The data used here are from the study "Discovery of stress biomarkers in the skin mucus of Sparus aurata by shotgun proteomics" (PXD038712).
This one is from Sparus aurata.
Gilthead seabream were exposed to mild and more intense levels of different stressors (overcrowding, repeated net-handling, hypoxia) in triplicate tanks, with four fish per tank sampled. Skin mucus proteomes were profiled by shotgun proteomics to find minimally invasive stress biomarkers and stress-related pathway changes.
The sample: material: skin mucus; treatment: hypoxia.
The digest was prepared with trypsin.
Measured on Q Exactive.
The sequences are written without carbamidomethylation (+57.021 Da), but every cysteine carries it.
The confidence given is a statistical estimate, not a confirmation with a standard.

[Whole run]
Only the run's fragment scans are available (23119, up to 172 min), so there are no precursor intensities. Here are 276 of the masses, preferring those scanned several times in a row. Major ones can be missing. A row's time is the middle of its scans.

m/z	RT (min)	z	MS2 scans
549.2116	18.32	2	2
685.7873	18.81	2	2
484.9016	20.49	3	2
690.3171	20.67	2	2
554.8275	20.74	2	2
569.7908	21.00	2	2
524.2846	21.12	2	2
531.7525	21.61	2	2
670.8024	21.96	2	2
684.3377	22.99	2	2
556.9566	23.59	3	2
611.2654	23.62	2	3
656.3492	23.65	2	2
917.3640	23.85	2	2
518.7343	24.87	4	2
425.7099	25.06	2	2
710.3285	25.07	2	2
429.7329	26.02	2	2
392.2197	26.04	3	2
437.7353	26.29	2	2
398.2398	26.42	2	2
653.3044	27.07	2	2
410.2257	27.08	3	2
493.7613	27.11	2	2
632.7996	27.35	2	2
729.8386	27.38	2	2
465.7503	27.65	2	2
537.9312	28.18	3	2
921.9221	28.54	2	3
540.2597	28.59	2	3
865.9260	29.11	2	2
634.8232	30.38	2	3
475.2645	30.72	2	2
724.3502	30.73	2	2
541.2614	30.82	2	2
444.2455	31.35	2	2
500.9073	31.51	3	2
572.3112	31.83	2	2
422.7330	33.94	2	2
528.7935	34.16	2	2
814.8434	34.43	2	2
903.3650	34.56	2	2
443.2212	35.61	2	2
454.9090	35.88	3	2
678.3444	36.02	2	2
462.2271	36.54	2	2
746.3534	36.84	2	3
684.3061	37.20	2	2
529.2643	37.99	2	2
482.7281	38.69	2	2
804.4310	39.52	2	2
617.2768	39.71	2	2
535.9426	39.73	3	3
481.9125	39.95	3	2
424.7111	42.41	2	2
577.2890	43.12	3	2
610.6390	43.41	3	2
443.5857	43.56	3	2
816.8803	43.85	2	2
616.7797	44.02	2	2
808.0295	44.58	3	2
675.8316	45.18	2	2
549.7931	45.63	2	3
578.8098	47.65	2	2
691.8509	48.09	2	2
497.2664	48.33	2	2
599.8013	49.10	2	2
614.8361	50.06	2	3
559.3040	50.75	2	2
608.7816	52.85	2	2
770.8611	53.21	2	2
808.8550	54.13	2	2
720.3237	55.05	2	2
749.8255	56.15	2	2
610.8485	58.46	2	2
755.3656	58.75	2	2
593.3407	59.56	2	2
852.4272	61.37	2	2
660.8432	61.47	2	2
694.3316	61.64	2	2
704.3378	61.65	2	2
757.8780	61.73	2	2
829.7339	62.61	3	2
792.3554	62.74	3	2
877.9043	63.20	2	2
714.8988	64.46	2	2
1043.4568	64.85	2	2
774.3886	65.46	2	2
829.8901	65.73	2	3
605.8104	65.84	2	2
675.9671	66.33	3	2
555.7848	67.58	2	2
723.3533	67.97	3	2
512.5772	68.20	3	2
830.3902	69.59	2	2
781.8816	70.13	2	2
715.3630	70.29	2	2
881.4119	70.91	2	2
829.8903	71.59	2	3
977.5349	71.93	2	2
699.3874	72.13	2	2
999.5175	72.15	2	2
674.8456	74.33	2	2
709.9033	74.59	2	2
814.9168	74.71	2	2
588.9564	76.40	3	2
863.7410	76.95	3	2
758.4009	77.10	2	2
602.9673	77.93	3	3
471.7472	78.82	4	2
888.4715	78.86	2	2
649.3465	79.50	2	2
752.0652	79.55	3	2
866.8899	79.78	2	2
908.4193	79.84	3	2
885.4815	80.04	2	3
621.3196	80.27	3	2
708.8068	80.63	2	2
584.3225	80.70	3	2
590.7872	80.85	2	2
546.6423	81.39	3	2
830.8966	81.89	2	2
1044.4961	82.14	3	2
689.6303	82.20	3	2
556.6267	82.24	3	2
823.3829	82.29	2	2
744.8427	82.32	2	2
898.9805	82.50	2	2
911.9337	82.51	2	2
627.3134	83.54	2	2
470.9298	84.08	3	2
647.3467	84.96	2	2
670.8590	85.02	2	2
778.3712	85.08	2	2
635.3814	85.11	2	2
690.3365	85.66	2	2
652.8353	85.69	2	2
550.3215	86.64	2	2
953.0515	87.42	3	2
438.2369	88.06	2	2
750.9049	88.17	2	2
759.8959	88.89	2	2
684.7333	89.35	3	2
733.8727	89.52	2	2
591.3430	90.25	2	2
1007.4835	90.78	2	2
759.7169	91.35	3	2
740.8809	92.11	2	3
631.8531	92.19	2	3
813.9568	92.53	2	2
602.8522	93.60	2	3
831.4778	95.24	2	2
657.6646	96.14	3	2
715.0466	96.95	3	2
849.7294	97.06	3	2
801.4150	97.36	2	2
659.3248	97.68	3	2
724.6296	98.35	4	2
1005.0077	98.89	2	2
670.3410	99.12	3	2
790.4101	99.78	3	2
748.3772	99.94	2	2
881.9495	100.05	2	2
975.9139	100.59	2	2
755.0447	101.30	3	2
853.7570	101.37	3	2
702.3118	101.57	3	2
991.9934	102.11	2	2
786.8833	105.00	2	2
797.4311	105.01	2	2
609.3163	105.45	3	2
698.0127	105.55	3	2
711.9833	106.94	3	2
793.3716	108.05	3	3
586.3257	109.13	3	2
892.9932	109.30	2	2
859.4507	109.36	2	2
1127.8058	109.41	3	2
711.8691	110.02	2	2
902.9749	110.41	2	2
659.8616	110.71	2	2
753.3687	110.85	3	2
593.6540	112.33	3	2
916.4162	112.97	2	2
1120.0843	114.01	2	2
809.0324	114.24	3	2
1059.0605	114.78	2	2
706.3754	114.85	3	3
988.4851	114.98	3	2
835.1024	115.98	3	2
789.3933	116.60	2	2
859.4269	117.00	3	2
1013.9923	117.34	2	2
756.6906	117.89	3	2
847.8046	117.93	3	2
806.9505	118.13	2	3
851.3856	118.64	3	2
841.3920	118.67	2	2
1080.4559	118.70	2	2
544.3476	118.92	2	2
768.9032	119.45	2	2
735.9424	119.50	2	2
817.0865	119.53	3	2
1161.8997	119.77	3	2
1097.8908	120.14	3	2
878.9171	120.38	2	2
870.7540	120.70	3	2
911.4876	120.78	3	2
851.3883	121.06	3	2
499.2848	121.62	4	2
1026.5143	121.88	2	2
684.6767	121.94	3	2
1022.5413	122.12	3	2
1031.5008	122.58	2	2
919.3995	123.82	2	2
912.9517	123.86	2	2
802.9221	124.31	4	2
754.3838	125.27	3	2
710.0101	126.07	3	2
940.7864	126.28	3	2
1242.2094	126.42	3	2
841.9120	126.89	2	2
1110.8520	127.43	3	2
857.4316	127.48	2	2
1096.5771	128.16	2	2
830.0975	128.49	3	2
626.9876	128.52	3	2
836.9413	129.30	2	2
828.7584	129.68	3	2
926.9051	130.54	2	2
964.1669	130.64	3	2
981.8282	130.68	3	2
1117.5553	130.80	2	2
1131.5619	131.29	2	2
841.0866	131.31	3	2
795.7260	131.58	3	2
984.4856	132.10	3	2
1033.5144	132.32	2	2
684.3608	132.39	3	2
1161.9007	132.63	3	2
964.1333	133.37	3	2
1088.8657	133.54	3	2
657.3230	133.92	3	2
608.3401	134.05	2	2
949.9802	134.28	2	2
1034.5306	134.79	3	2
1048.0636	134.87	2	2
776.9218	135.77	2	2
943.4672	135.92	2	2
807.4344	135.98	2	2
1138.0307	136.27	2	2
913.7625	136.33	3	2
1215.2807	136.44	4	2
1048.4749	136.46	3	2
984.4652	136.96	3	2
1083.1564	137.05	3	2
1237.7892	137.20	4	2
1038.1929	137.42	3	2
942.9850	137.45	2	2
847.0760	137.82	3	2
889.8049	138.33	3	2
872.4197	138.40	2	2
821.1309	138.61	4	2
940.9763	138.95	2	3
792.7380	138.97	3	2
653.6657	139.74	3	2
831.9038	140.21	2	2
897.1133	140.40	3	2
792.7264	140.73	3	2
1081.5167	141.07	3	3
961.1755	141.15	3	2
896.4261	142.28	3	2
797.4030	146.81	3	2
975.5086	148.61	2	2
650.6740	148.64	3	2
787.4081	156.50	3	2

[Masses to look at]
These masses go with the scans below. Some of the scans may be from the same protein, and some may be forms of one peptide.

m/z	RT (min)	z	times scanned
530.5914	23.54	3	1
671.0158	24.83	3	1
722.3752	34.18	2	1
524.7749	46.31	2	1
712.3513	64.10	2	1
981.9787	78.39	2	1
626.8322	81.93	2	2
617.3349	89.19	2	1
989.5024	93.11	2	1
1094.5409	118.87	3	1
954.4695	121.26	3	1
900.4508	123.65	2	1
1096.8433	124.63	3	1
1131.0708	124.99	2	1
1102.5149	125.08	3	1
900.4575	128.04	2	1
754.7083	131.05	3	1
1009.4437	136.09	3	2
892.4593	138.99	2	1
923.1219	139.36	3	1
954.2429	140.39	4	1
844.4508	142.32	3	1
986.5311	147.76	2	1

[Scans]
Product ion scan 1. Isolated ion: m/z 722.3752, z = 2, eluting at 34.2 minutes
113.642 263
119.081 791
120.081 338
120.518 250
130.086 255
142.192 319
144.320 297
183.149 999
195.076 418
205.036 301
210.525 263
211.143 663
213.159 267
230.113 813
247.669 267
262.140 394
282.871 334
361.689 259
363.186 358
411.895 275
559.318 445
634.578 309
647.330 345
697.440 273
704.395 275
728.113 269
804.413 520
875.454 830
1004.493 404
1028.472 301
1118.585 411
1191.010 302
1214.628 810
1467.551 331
Peptide: TQPLEASSAGAGNLK
Reliability: 0.90
Source protein: Hematopoietic cell-specific Lyn substrate 1 (hcls1, A0A671W328)
Labelled peaks:
m/z 130.086: y1-NH3
m/z 230.113: b2
m/z 559.318: y6
m/z 804.413: y9
m/z 875.454: y10
m/z 1004.493: y11
m/z 1214.628: y13

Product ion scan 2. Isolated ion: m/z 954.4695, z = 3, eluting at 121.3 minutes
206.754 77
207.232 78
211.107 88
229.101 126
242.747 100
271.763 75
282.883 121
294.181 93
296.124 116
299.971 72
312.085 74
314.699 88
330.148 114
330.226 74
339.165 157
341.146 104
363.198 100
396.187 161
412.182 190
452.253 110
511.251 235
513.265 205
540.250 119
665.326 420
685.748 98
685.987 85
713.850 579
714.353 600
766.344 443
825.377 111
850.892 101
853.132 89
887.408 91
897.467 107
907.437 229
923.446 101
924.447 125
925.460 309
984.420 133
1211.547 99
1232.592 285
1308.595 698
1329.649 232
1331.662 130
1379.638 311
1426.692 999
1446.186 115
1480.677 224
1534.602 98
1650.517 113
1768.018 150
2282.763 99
Peptide: EVQGVPDTVPEGGAVPPPLDSAWAESTR
Reliability: 0.90
Source protein: COP9 signalosome complex subunit 1 (GPS1, A0A671VGP9)
Labelled peaks:
m/z 211.107: b2-H2O
m/z 339.165: b3-H2O
m/z 341.146: internal PEGG
m/z 363.198: y3
m/z 396.187: b4-H2O
m/z 412.182: internal PEGGA
m/z 511.251: internal PEGGAV
m/z 513.265: b5
m/z 665.326: y12++
m/z 713.850: y13++
m/z 714.353: y13++ isotope
m/z 897.467: a9
m/z 925.460: b9
m/z 1232.592: y11
m/z 1329.649: y12
m/z 1426.692: y13
Apparently also in the isolation window: MPTVTAPNLSMPEMDFK, 2+, precursor 954.95. Ions: b2 229.101, y2 294.181, b3 330.148, y4 540.250, y6 766.344, y8 984.420, y10 1211.547, y11 1308.595, y12 1379.638, y13 1480.677

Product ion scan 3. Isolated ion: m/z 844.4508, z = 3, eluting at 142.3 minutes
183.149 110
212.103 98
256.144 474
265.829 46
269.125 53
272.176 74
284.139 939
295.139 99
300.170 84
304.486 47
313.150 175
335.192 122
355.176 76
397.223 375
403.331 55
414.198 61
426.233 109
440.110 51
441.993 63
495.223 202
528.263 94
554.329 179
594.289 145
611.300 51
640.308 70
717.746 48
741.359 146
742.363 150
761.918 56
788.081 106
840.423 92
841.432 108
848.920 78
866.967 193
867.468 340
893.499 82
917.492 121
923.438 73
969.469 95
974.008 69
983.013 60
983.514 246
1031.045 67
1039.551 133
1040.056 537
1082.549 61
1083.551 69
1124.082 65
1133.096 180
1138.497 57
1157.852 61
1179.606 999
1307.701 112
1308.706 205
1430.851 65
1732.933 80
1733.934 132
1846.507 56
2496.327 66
Peptide: VAPWIMTPNTLKPIEVFVCSTK
Reliability: 0.99
Source protein: protein-arginine deiminase (PADI1, A0A671YIK1)
Labelled peaks:
m/z 295.139: internal TPN-H2O
m/z 313.150: internal TPN
m/z 335.192: y3
m/z 355.176: internal APW
m/z 397.223: internal PWI
m/z 414.198: internal TPNT
m/z 426.233: internal PNTL
m/z 495.223: y4
m/z 528.263: internal PWIM
m/z 554.329: internal PNTLK
m/z 594.289: y5
m/z 741.359: y6
m/z 840.423: y7
m/z 866.967: y15++
m/z 867.468: y15++ isotope
m/z 917.492: y16++
m/z 969.469: y8
m/z 974.008: y17-H2O++
m/z 983.013: y17++
m/z 1031.045: y18-NH3++
m/z 1039.551: y18++
m/z 1082.549: y9
m/z 1083.551: y9 isotope
m/z 1124.082: y19-NH3++
m/z 1179.606: y10
m/z 1307.701: y11
m/z 1732.933: y15
m/z 1733.934: y15 isotope

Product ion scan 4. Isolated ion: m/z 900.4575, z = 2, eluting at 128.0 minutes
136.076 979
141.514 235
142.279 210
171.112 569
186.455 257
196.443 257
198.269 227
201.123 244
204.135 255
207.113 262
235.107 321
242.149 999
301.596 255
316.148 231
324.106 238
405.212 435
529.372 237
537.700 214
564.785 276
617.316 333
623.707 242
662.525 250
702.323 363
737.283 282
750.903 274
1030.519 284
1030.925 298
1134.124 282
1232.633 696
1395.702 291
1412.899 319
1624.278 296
Peptide: AVAYYPDM[Oxidation]VNMIVLGK
Reliability: 0.50
Lower-ranked matches: AVAYYPDMVNM[Oxidation]IVLGK 0.35
Source protein: protein-arginine deiminase (PADI1, A0A671YIK1)
Labelled peaks under the best match:
m/z 136.076: immonium Y
m/z 171.112: b2
m/z 204.135: y2
m/z 207.113: internal AY-CO
m/z 235.107: internal AY
m/z 242.149: b3
m/z 405.212: b4
m/z 529.372: y5
m/z 1232.633: y11
m/z 1395.702: y12

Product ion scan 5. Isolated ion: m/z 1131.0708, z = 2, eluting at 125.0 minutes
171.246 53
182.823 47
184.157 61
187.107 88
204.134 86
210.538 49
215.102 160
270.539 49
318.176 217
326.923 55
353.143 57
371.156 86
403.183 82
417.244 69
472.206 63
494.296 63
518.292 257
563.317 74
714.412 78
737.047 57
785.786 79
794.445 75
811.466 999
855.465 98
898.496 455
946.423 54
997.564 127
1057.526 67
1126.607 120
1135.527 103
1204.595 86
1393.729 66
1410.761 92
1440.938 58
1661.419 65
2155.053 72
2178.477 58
Peptide: DVSSLDSFGNLEVSPPVTVNGK
Reliability: 0.99
Source protein: protein-arginine deiminase (PADI1, A0A671YIK1)
Labelled peaks:
m/z 187.107: a2
m/z 204.134: y2
m/z 215.102: b2
m/z 318.176: y3
m/z 371.156: b4-H2O
m/z 403.183: internal SSLD
m/z 417.244: y4
m/z 494.296: internal PPVTV
m/z 518.292: y5
m/z 714.412: y7
m/z 794.445: y8-NH3
m/z 811.466: y8
m/z 898.496: y9
m/z 997.564: y10
m/z 1126.607: y11
m/z 1135.527: b11
m/z 1393.729: y14-NH3
m/z 1410.761: y14

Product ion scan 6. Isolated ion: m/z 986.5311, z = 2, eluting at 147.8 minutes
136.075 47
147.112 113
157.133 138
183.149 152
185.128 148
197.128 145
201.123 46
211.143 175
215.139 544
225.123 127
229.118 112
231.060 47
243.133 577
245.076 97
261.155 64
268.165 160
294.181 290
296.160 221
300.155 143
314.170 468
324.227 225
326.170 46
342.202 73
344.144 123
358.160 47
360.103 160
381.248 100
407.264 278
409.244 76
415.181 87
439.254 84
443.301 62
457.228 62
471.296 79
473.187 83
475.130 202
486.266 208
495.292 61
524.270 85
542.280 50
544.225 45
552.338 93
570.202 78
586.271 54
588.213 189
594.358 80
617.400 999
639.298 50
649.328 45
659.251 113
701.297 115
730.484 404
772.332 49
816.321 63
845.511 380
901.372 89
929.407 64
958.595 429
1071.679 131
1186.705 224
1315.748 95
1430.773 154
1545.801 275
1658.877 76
Peptide: ELALDDEDIIDLPILFK
Reliability: 0.99
Source protein: protein-arginine deiminase (PADI1, A0A671YIK1)
Labelled peaks:
m/z 147.112: y1
m/z 157.133: internal LA-CO
m/z 183.149: internal LP-CO
m/z 185.128: internal LA
m/z 201.123: internal LD-CO
m/z 211.143: internal LP
m/z 215.139: a2
m/z 225.123: b2-H2O
m/z 229.118: internal LD
m/z 231.060: internal DD
m/z 243.133: b2
m/z 245.076: internal DE
m/z 294.181: y2
m/z 296.160: b3-H2O
m/z 300.155: internal ALD
m/z 314.170: b3
m/z 324.227: internal LPI
m/z 326.170: internal DLP
m/z 342.202: internal DII
m/z 344.144: internal LDD
m/z 358.160: internal EDI
m/z 360.103: internal DDE
m/z 407.264: y3
m/z 409.244: b4-H2O
m/z 415.181: internal ALDD
m/z 439.254: internal IDLP
m/z 457.228: internal DIID
m/z 471.296: internal PILF
m/z 473.187: internal LDDE
m/z 475.130: internal DDED
m/z 524.270: b5-H2O
m/z 542.280: b5
m/z 617.400: y5
m/z 639.298: b6-H2O
m/z 730.484: y6
m/z 845.511: y7
m/z 901.372: b8
m/z 958.595: y8
m/z 1071.679: y9
m/z 1186.705: y10
m/z 1315.748: y11
m/z 1430.773: y12
m/z 1545.801: y13
m/z 1658.877: y14
Apparently also in the isolation window: NPLGLVPTLETTAGEVIYESPITCDYLDEVYPQNK, 4+, precursor 985.49. Ions: y2 261.155, y4 486.266, b5 495.292, b6 594.358, y5 649.328

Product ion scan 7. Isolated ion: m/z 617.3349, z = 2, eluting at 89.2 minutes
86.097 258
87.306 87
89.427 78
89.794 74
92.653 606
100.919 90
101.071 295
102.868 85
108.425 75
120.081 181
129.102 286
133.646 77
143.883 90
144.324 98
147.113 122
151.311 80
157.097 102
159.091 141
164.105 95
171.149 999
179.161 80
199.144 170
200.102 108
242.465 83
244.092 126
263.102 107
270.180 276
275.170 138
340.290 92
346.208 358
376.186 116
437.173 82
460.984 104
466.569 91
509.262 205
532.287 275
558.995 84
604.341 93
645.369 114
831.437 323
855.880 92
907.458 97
Peptide: VVQDFLWAQK
Reliability: 0.99
Source protein: protein-arginine deiminase (PADI1, A0A671YIK1)
Labelled peaks:
m/z 86.097: immonium L/I
m/z 101.071: immonium Q
m/z 120.081: immonium F
m/z 129.102: y1-H2O
m/z 147.113: y1
m/z 159.091: immonium W
m/z 171.149: a2
m/z 199.144: b2
m/z 200.102: internal AQ
m/z 244.092: internal QD
m/z 263.102: internal DF
m/z 275.170: y2
m/z 346.208: y3
m/z 376.186: internal DFL
m/z 509.262: y8-H2O++
m/z 532.287: y4
m/z 645.369: y5
m/z 907.458: y7

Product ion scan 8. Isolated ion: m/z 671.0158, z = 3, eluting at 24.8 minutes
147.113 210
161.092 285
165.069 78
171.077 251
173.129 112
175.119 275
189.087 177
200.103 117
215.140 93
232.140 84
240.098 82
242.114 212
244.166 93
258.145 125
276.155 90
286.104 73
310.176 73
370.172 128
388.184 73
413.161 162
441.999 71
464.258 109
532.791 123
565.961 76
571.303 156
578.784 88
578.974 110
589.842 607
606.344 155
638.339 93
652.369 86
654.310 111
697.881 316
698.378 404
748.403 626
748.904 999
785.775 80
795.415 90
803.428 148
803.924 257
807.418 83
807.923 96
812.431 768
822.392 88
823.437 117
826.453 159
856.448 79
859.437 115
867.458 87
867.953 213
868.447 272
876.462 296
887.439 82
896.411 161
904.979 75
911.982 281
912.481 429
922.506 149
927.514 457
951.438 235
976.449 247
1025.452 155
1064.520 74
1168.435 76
Peptide: TSAQQTSEPVRPNNNVIR
Reliability: 0.90
Source protein: SUZ RNA-binding domain-containing (SZRD1, A0A671TE68)
Labelled peaks:
m/z 161.092: a2
m/z 171.077: b2-H2O
m/z 175.119: y1
m/z 189.087: b2
m/z 200.103: internal AQ
m/z 242.114: b3-H2O
m/z 370.172: b4-H2O
m/z 388.184: b4
m/z 589.842: y10++
m/z 697.881: y12++
m/z 698.378: y12++ isotope
m/z 748.403: y13++
m/z 748.904: y13++ isotope
m/z 803.428: y14-H2O++
m/z 803.924: y14-NH3++
m/z 812.431: y14++
m/z 826.453: y7
m/z 867.458: y15-H2O++
m/z 867.953: y15-NH3++
m/z 868.447: y15-NH3++ isotope
m/z 876.462: y15++
m/z 911.982: y16++
m/z 912.481: y16++ isotope

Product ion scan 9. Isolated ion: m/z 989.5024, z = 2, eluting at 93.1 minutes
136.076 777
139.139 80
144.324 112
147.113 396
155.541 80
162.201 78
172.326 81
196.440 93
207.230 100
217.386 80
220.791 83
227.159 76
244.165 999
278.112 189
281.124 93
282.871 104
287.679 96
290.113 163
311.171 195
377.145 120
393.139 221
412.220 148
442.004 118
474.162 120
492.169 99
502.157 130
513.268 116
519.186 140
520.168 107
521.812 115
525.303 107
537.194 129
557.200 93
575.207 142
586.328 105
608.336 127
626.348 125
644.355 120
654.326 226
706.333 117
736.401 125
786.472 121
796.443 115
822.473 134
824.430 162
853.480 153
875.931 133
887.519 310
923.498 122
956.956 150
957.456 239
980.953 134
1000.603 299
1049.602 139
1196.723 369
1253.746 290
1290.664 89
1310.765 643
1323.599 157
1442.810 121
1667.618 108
Peptide: GSYNDMGGPVITTQVTIPK
Reliability: 0.99
Source protein: Heterogeneous nuclear ribonucleoprotein K (HNRNPK, A0A671V346)
Labelled peaks:
m/z 136.076: immonium Y
m/z 147.113: y1
m/z 244.165: y2
m/z 278.112: internal YN
m/z 290.113: b3-H2O
m/z 311.171: internal GGPV
m/z 393.139: internal YND
m/z 519.186: b5-H2O
m/z 520.168: b5-NH3
m/z 537.194: b5
m/z 786.472: y7
m/z 887.519: y8
m/z 1000.603: y9
m/z 1196.723: y11
m/z 1253.746: y12
m/z 1310.765: y13

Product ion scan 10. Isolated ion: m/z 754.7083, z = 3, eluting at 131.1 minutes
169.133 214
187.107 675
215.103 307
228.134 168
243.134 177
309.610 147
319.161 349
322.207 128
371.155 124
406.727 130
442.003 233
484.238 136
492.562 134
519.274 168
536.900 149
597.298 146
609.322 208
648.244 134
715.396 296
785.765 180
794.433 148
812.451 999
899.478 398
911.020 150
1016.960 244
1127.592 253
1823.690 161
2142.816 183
Against scan 5, the neutral mass is about 0.98 Da heavier. Shared peaks include that scan's b2. Shifted by that mass: that scan's y3 to 319.161, y5 to 519.274, y7 to 715.396, y8 to 812.451, y9 to 899.478.
Peptide: DVSSLDSFGNLEVSPPVTVN[Deamidated]GK
Reliability: 0.85
Source protein: protein-arginine deiminase (PADI1, A0A671YIK1)
Labelled peaks:
m/z 187.107: a2
m/z 215.103: b2
m/z 228.134: internal NL
m/z 243.134: internal LE
m/z 319.161: y3
m/z 371.155: b4-H2O
m/z 406.727: y8++
m/z 484.238: b5-H2O
m/z 519.274: y5
m/z 609.322: internal PPVTVN[Deamidated]
m/z 715.396: y7
m/z 794.433: y8-H2O
m/z 812.451: y8
m/z 899.478: y9
m/z 1127.592: y11

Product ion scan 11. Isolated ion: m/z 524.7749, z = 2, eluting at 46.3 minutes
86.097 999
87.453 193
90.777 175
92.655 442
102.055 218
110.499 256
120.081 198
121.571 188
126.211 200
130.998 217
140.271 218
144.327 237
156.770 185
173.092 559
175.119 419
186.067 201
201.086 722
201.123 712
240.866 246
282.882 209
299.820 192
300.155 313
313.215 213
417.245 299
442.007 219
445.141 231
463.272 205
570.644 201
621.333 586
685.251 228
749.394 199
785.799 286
Peptide: AEVQGFIER
Reliability: 0.99
Source protein: Uncharacterized oxidoreductase YjmC-like (LOC115587339, A0A671UD72)
Labelled peaks:
m/z 86.097: immonium L/I
m/z 102.055: immonium E
m/z 120.081: immonium F
m/z 173.092: a2
m/z 175.119: y1
m/z 201.086: b2
m/z 300.155: b3
m/z 417.245: y3
m/z 621.333: y5
m/z 749.394: y6

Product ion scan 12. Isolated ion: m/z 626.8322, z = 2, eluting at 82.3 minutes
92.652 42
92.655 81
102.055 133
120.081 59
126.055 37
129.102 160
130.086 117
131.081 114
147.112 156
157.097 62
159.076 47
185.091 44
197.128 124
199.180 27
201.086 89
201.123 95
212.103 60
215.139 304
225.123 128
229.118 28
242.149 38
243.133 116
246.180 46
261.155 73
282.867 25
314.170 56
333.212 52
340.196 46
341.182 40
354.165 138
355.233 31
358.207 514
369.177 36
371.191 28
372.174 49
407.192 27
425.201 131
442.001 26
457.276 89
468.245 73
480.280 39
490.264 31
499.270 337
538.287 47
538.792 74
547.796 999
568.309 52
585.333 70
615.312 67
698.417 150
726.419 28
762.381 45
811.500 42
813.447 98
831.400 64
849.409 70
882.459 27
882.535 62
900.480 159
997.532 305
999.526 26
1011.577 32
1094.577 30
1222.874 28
Peptide: SAPPSSVFFSVK
Reliability: 0.99
Source protein: protein-arginine deiminase (PADI1, A0A671YIK1)
Labelled peaks:
m/z 120.081: immonium F
m/z 129.102: y1-H2O
m/z 130.086: y1-NH3
m/z 131.081: a2
m/z 147.112: y1
m/z 157.097: internal PS-CO
m/z 159.076: b2
m/z 185.091: internal PS
m/z 246.180: y2
m/z 333.212: y3
m/z 369.177: internal PPSS
m/z 371.191: internal PSSV
m/z 468.245: internal PPSSV
m/z 480.280: y4
m/z 490.264: y9-H2O++
m/z 499.270: y9++
m/z 538.792: y10-H2O++
m/z 547.796: y10++
m/z 615.312: internal PPSSVF
m/z 726.419: y6
m/z 813.447: y7
m/z 900.480: y8
m/z 997.532: y9
m/z 1094.577: y10
Apparently also in the isolation window: ELEALIQVPNK, 2+, precursor 627.36. Ions: b2 243.133, y2 261.155, y3 358.207, b3 372.174, y4 457.276, y5 585.333, y6 698.417, y7 811.500, y8 882.535, y9 1011.577

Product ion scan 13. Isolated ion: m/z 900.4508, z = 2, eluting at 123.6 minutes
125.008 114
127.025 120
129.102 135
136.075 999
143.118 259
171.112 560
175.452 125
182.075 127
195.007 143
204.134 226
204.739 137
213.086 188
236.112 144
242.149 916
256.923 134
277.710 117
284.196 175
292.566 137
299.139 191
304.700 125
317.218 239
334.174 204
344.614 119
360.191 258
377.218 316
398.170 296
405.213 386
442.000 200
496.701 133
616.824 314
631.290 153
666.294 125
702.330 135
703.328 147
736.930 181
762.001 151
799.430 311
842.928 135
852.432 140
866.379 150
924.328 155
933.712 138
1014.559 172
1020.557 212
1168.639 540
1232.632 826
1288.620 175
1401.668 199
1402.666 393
Peptide: AVAYYPDMVNM[Oxidation]IVLGK
Reliability: 0.45
Lower-ranked matches: AVAYYPDM[Oxidation]VNMIVLGK 0.30
Source protein: protein-arginine deiminase (PADI1, A0A671YIK1), if the peptide is right
Labelled peaks under the best match:
m/z 129.102: y1-H2O
m/z 136.075: immonium Y
m/z 143.118: a2
m/z 171.112: b2
m/z 204.134: y2
m/z 213.086: internal PD
m/z 242.149: b3
m/z 317.218: y3
m/z 334.174: internal VAY
m/z 377.218: a4
m/z 398.170: internal AYY
m/z 405.213: b4
m/z 616.824: y11++
m/z 1020.557: y9
m/z 1168.639: y11-CH4SO
m/z 1232.632: y11

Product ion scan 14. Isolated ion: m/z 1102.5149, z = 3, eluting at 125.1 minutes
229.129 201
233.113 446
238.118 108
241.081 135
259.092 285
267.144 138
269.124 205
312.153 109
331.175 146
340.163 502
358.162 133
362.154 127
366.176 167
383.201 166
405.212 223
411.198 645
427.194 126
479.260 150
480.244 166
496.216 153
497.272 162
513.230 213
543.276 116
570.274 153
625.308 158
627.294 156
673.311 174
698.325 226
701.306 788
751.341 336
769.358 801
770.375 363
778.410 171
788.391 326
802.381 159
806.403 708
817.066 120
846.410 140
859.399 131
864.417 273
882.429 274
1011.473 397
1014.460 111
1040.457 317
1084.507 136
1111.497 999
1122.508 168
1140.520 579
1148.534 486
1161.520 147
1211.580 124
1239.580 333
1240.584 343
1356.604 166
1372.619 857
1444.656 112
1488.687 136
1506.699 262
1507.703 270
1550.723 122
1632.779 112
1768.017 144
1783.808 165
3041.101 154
Peptide: LYQSTGGVPGGMPGGFP[Oxidation]GGGAAPGGGASSGPTIEEVD with an M+1 precursor
Reliability: 0.90
Source protein: Heat shock protein family A (Hsp70) member 8b (HSPA8, A0A671X7J1)
Labelled peaks:
m/z 233.113: y2
m/z 269.124: internal PGGG
m/z 340.163: internal PGGGA
m/z 358.162: internal EEV
m/z 362.154: y3
m/z 405.212: b3
m/z 427.194: internal P[Oxidation]GGGAA
m/z 570.274: internal PTIEE
m/z 778.410: a8
m/z 788.391: b8-H2O
m/z 802.381: y7
m/z 806.403: b8
m/z 859.399: y8
m/z 1148.534: b12
m/z 1161.520: y12
m/z 1372.619: y15
m/z 1488.687: b16-H2O
m/z 1506.699: b16
m/z 1507.703: b16 isotope

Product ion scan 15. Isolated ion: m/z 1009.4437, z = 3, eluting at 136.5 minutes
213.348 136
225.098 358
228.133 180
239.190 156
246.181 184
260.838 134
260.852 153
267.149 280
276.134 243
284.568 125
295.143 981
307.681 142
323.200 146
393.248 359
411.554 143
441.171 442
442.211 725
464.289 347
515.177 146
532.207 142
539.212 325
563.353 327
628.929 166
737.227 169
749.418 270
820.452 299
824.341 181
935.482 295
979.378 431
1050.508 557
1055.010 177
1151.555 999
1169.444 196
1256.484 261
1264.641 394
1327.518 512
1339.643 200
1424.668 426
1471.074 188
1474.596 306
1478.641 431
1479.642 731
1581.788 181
Peptide: SHSEPYYDYGGAFQCLTDDAGEVAFVK
Reliability: 0.75
Labelled peaks:
m/z 225.098: b2
m/z 246.181: y2
m/z 276.134: internal FQ
m/z 393.248: y3
m/z 441.171: b4
m/z 464.289: y4
m/z 539.212: internal PYYD
m/z 563.353: y5
m/z 749.418: y7
m/z 820.452: y8
m/z 935.482: y9
m/z 979.378: b8
m/z 1050.508: y10
m/z 1151.555: y11
m/z 1256.484: b11
m/z 1264.641: y12
m/z 1327.518: b12
m/z 1424.668: y13
m/z 1474.596: b13

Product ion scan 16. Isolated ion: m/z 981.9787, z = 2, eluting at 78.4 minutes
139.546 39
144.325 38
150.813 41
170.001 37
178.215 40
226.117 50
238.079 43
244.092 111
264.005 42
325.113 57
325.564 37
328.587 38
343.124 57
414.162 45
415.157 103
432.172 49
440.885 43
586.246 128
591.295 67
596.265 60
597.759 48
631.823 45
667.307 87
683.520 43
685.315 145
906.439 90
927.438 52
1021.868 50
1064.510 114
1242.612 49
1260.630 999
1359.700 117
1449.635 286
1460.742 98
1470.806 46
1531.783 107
Peptide: GDSTAATVPVSASLDDSELK
Reliability: 0.90
Source protein: Vesicle-associated membrane protein-associated protein A (VAPA, A0A671VT40)
Labelled peaks:
m/z 343.124: b4-H2O
m/z 414.162: b5-H2O
m/z 432.172: b5
m/z 586.246: b7-H2O
m/z 591.295: y5
m/z 685.315: b8-H2O
m/z 906.439: y8
m/z 1064.510: y10
m/z 1242.612: y12-H2O
m/z 1260.630: y12
m/z 1359.700: y13
m/z 1460.742: y14
m/z 1531.783: y15

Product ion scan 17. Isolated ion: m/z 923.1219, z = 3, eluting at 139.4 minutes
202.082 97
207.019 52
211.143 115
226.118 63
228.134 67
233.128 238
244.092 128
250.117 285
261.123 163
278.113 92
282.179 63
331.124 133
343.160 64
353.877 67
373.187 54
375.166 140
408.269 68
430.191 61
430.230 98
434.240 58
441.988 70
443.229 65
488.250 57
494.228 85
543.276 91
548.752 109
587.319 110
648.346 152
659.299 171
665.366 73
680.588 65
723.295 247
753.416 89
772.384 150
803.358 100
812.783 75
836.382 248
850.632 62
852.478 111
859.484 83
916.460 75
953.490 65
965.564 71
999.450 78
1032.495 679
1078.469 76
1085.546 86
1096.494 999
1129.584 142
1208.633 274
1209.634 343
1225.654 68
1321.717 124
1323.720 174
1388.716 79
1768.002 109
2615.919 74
Peptide: NYPIVLSNEVLSNEVPYLGGDAEM[Oxidation]K
Reliability: 0.90
Source protein: protein-arginine deiminase (PADI1, A0A671YIK1)
Labelled peaks:
m/z 228.134: internal LGG
m/z 244.092: internal GDA
m/z 250.117: a2
m/z 278.113: b2
m/z 331.124: internal SNE
m/z 343.160: internal NEV
m/z 375.166: b3
m/z 430.191: internal SNEV
m/z 430.230: y4-CH4SO
m/z 488.250: b4
m/z 494.228: y4
m/z 548.752: y10++
m/z 587.319: b5
m/z 659.299: y7-CH4SO
m/z 723.295: y7
m/z 772.384: y8-CH4SO
m/z 836.382: y8
m/z 999.450: y9
m/z 1032.495: y10-CH4SO
m/z 1096.494: y10
m/z 1129.584: b10
m/z 1225.654: b11-NH3

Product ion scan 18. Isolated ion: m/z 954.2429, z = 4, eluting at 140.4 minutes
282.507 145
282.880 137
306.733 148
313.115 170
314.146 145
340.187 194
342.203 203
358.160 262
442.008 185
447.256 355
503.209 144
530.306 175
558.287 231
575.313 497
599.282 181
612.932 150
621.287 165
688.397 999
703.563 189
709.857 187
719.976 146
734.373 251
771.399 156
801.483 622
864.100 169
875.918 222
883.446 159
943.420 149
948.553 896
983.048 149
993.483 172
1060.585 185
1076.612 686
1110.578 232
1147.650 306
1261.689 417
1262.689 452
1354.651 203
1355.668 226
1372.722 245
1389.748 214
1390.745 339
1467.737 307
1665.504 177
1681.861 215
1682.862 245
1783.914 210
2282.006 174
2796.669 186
Peptide: IDEPLEGSEDRIITITGTQDQIQNAQFLLQNSVK
Reliability: 0.90
Source protein: Heterogeneous nuclear ribonucleoprotein K (HNRNPK, A0A671V346)
Labelled peaks:
m/z 314.146: internal QNA
m/z 340.187: internal EPL
m/z 358.160: b3
m/z 447.256: y4
m/z 558.287: y5-NH3
m/z 575.313: y5
m/z 621.287: b11++
m/z 688.397: y6
m/z 734.373: b13++
m/z 801.483: y7
m/z 883.446: b16-NH3++
m/z 948.553: y8
m/z 1076.612: y9
m/z 1147.650: y10
m/z 1261.689: y11
m/z 1262.689: y11 isotope
m/z 1354.651: b12
m/z 1372.722: y12-NH3
m/z 1389.748: y12
m/z 1390.745: y12 isotope
m/z 1467.737: b13
m/z 1681.861: b15
m/z 1682.862: b15 isotope

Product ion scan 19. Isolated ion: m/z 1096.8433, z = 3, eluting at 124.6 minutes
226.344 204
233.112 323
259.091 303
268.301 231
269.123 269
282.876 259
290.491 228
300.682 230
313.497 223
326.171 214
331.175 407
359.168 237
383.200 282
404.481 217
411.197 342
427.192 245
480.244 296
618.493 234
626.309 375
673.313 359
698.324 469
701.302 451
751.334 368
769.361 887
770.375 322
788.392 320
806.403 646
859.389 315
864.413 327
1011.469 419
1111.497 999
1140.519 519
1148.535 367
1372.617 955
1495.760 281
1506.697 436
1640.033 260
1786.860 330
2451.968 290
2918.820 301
Peptide: LYQSTGGVPGGMPGGFPGGGAAPGGGASSGPTIEEVD
Reliability: 0.60
Source protein: Heat shock protein family A (Hsp70) member 8b (HSPA8, A0A671X7J1), if the peptide is right
Labelled peaks:
m/z 233.112: y2
m/z 269.123: internal PGGG
m/z 359.168: internal PGGF
m/z 411.197: internal PGGGAA
m/z 427.192: internal PGGGAS
m/z 788.392: b8-H2O
m/z 806.403: b8
m/z 1148.535: b12
m/z 1372.617: y15
m/z 1506.697: b16

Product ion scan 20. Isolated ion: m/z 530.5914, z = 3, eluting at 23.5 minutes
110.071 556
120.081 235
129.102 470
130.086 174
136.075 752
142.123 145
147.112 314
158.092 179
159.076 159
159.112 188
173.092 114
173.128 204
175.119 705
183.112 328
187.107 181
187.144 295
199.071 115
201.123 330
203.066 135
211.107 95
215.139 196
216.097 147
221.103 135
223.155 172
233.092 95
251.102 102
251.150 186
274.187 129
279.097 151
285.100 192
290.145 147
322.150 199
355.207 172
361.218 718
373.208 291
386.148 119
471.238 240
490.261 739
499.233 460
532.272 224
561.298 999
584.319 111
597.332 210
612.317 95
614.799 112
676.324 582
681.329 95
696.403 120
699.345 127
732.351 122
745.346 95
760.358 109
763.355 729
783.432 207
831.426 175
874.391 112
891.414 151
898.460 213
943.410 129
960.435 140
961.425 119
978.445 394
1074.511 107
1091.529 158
Peptide: LTM[Oxidation]HISQSDAESVR
Reliability: 0.99
Source protein: protein-arginine deiminase (PADI1, A0A671YIK1)
Labelled peaks:
m/z 110.071: immonium H
m/z 158.092: y1-NH3
m/z 159.112: internal SV-CO
m/z 173.128: internal IS-CO
m/z 175.119: y1
m/z 183.112: internal IS-H2O
m/z 187.107: internal SV
m/z 187.144: a2
m/z 201.123: internal IS
m/z 203.066: internal SD
m/z 215.139: b2
m/z 216.097: internal SQ
m/z 223.155: internal HI-CO
m/z 251.150: internal HI
m/z 274.187: y2
m/z 285.100: internal M[Oxidation]H
m/z 361.218: y3
m/z 386.148: internal TM[Oxidation]H
m/z 471.238: a4
m/z 490.261: y4
m/z 499.233: b4
m/z 561.298: y5
m/z 584.319: a5
m/z 612.317: b5
m/z 614.799: y11++
m/z 676.324: y6
m/z 699.345: b6
m/z 745.346: y7-H2O
m/z 763.355: y7
m/z 874.391: y8-NH3
m/z 891.414: y8
m/z 960.435: y9-H2O
m/z 961.425: y9-NH3
m/z 978.445: y9
m/z 1074.511: y10-NH3
m/z 1091.529: y10

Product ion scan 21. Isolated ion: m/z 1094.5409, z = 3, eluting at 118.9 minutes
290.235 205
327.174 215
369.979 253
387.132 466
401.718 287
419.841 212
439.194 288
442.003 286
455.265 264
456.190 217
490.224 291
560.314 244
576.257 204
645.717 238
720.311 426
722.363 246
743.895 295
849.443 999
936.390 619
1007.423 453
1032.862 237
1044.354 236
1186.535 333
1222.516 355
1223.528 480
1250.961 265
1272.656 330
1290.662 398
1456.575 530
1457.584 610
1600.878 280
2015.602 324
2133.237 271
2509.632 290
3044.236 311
Peptide: ETAHLSPIPLSGSPVLLISM[Oxidation]SQASETENDNK
Reliability: 0.90
Source protein: protein-arginine deiminase (PADI1, A0A671YIK1)
Labelled peaks:
m/z 439.194: b4
m/z 490.224: y4
m/z 720.311: y6
m/z 743.895: b15++
m/z 849.443: b8
m/z 936.390: y8
m/z 1007.423: y9
m/z 1222.516: y11
m/z 1223.528: y11 isotope
m/z 1272.656: b13-H2O
m/z 1290.662: b13
m/z 1456.575: y13
m/z 1457.584: y13 isotope

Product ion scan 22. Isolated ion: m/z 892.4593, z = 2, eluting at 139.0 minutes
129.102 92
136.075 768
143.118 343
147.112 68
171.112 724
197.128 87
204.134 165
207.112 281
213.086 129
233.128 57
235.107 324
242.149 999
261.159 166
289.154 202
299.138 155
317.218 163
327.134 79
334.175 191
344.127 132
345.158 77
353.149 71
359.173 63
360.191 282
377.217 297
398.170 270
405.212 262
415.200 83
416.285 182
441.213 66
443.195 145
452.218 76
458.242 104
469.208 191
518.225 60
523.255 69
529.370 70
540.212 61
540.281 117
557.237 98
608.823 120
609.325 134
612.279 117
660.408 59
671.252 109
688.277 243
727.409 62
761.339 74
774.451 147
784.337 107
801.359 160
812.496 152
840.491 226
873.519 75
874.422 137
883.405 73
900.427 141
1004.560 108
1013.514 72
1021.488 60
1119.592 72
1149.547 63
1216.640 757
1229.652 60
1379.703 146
Peptide: AVAYYPDMVNMIVLGK
Reliability: 0.99
Source protein: protein-arginine deiminase (PADI1, A0A671YIK1)
Labelled peaks:
m/z 129.102: y1-H2O
m/z 136.075: immonium Y
m/z 143.118: a2
m/z 147.112: y1
m/z 171.112: b2
m/z 204.134: y2
m/z 207.112: internal AY-CO
m/z 213.086: internal PD
m/z 235.107: internal AY
m/z 242.149: b3
m/z 299.138: internal YY-CO
m/z 317.218: y3
m/z 327.134: internal YY
m/z 334.175: internal VAY
m/z 344.127: internal PDM
m/z 345.158: internal MVN
m/z 359.173: internal NMI
m/z 377.217: a4
m/z 398.170: internal AYY
m/z 405.212: b4
m/z 416.285: y4
m/z 443.195: internal PDMV
m/z 458.242: internal VNMI
m/z 529.370: y5
m/z 557.237: internal PDMVN
m/z 608.823: y11++
m/z 609.325: y11++ isotope
m/z 660.408: y6
m/z 688.277: internal PDMVNM
m/z 774.451: y7
m/z 873.519: y8
m/z 1004.560: y9
m/z 1119.592: y10
m/z 1216.640: y11
m/z 1379.703: y12

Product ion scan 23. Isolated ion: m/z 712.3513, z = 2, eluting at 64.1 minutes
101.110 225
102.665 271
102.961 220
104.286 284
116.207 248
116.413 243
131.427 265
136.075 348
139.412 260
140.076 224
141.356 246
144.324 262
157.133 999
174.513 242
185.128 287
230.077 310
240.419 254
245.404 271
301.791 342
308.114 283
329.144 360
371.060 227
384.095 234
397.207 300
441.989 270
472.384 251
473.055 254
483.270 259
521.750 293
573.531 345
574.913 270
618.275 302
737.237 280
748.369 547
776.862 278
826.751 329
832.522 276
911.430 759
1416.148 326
Peptide: ALNDVYLEETEK
Reliability: 0.90
Source protein: Annexin (ANXA3, A0A671XHX9)
Labelled peaks:
m/z 136.075: immonium Y
m/z 157.133: a2
m/z 185.128: b2
m/z 329.144: internal NDV
m/z 748.369: y6
m/z 911.430: y7

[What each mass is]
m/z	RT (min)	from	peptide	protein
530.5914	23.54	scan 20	LTM[Oxidation]HISQSDAESVR	PADI1
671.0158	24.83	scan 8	TSAQQTSEPVRPNNNVIR	SZRD1
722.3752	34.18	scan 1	TQPLEASSAGAGNLK	hcls1
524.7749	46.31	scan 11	AEVQGFIER	Uncharacterized oxidoreductase YjmC-like (A0A671UD72)
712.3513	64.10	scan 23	ALNDVYLEETEK	ANXA3
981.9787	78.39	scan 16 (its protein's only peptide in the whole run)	GDSTAATVPVSASLDDSELK	VAPA (rests on one peptide)
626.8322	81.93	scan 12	SAPPSSVFFSVK	PADI1
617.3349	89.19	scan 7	VVQDFLWAQK	PADI1
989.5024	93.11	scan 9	GSYNDMGGPVITTQVTIPK	HNRNPK
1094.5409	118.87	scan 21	ETAHLSPIPLSGSPVLLISM[Oxidation]SQASETENDNK	PADI1
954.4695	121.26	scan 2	EVQGVPDTVPEGGAVPPPLDSAWAESTR	GPS1
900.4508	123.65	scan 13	AVAYYPDMVNM[Oxidation]IVLGK (only a guess)	PADI1, if the peptide is right
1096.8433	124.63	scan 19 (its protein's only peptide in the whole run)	LYQSTGGVPGGMPGGFPGGGAAPGGGASSGPTIEEVD (uncertain)	HSPA8, if the peptide is right (rests on one peptide)
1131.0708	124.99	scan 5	DVSSLDSFGNLEVSPPVTVNGK	PADI1
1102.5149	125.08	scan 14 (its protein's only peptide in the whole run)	LYQSTGGVPGGMPGGFP[Oxidation]GGGAAPGGGASSGPTIEEVD with an M+1 precursor	HSPA8 (rests on one peptide)
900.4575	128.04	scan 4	AVAYYPDM[Oxidation]VNMIVLGK (site uncertain)	PADI1
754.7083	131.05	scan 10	DVSSLDSFGNLEVSPPVTVN[Deamidated]GK	PADI1
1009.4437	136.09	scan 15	SHSEPYYDYGGAFQCLTDDAGEVAFVK (uncertain)	-
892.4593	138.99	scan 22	AVAYYPDMVNMIVLGK	PADI1
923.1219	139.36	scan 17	NYPIVLSNEVLSNEVPYLGGDAEM[Oxidation]K	PADI1
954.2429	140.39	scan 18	IDEPLEGSEDRIITITGTQDQIQNAQFLLQNSVK	HNRNPK
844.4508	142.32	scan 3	VAPWIMTPNTLKPIEVFVCSTK	PADI1
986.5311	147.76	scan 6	ELALDDEDIIDLPILFK	PADI1

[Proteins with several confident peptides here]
- Scans 3, 4, 5, 6, 7, 10, 12, 17, 20, 21 and 22: 9 peptides of protein-arginine deiminase (PADI1, A0A671YIK1). These scans cover residues 53-64, 79-109, 216-229, 252-276, 321-342, 428-449, 474-483, 584-600 and 612-627 of its 696 residues. Scan 13 may belong here too.
- Scans 9 and 18: 2 peptides of Heterogeneous nuclear ribonucleoprotein K (HNRNPK, A0A671V346). These scans cover residues 351-369 and 396-429 of its 436 residues.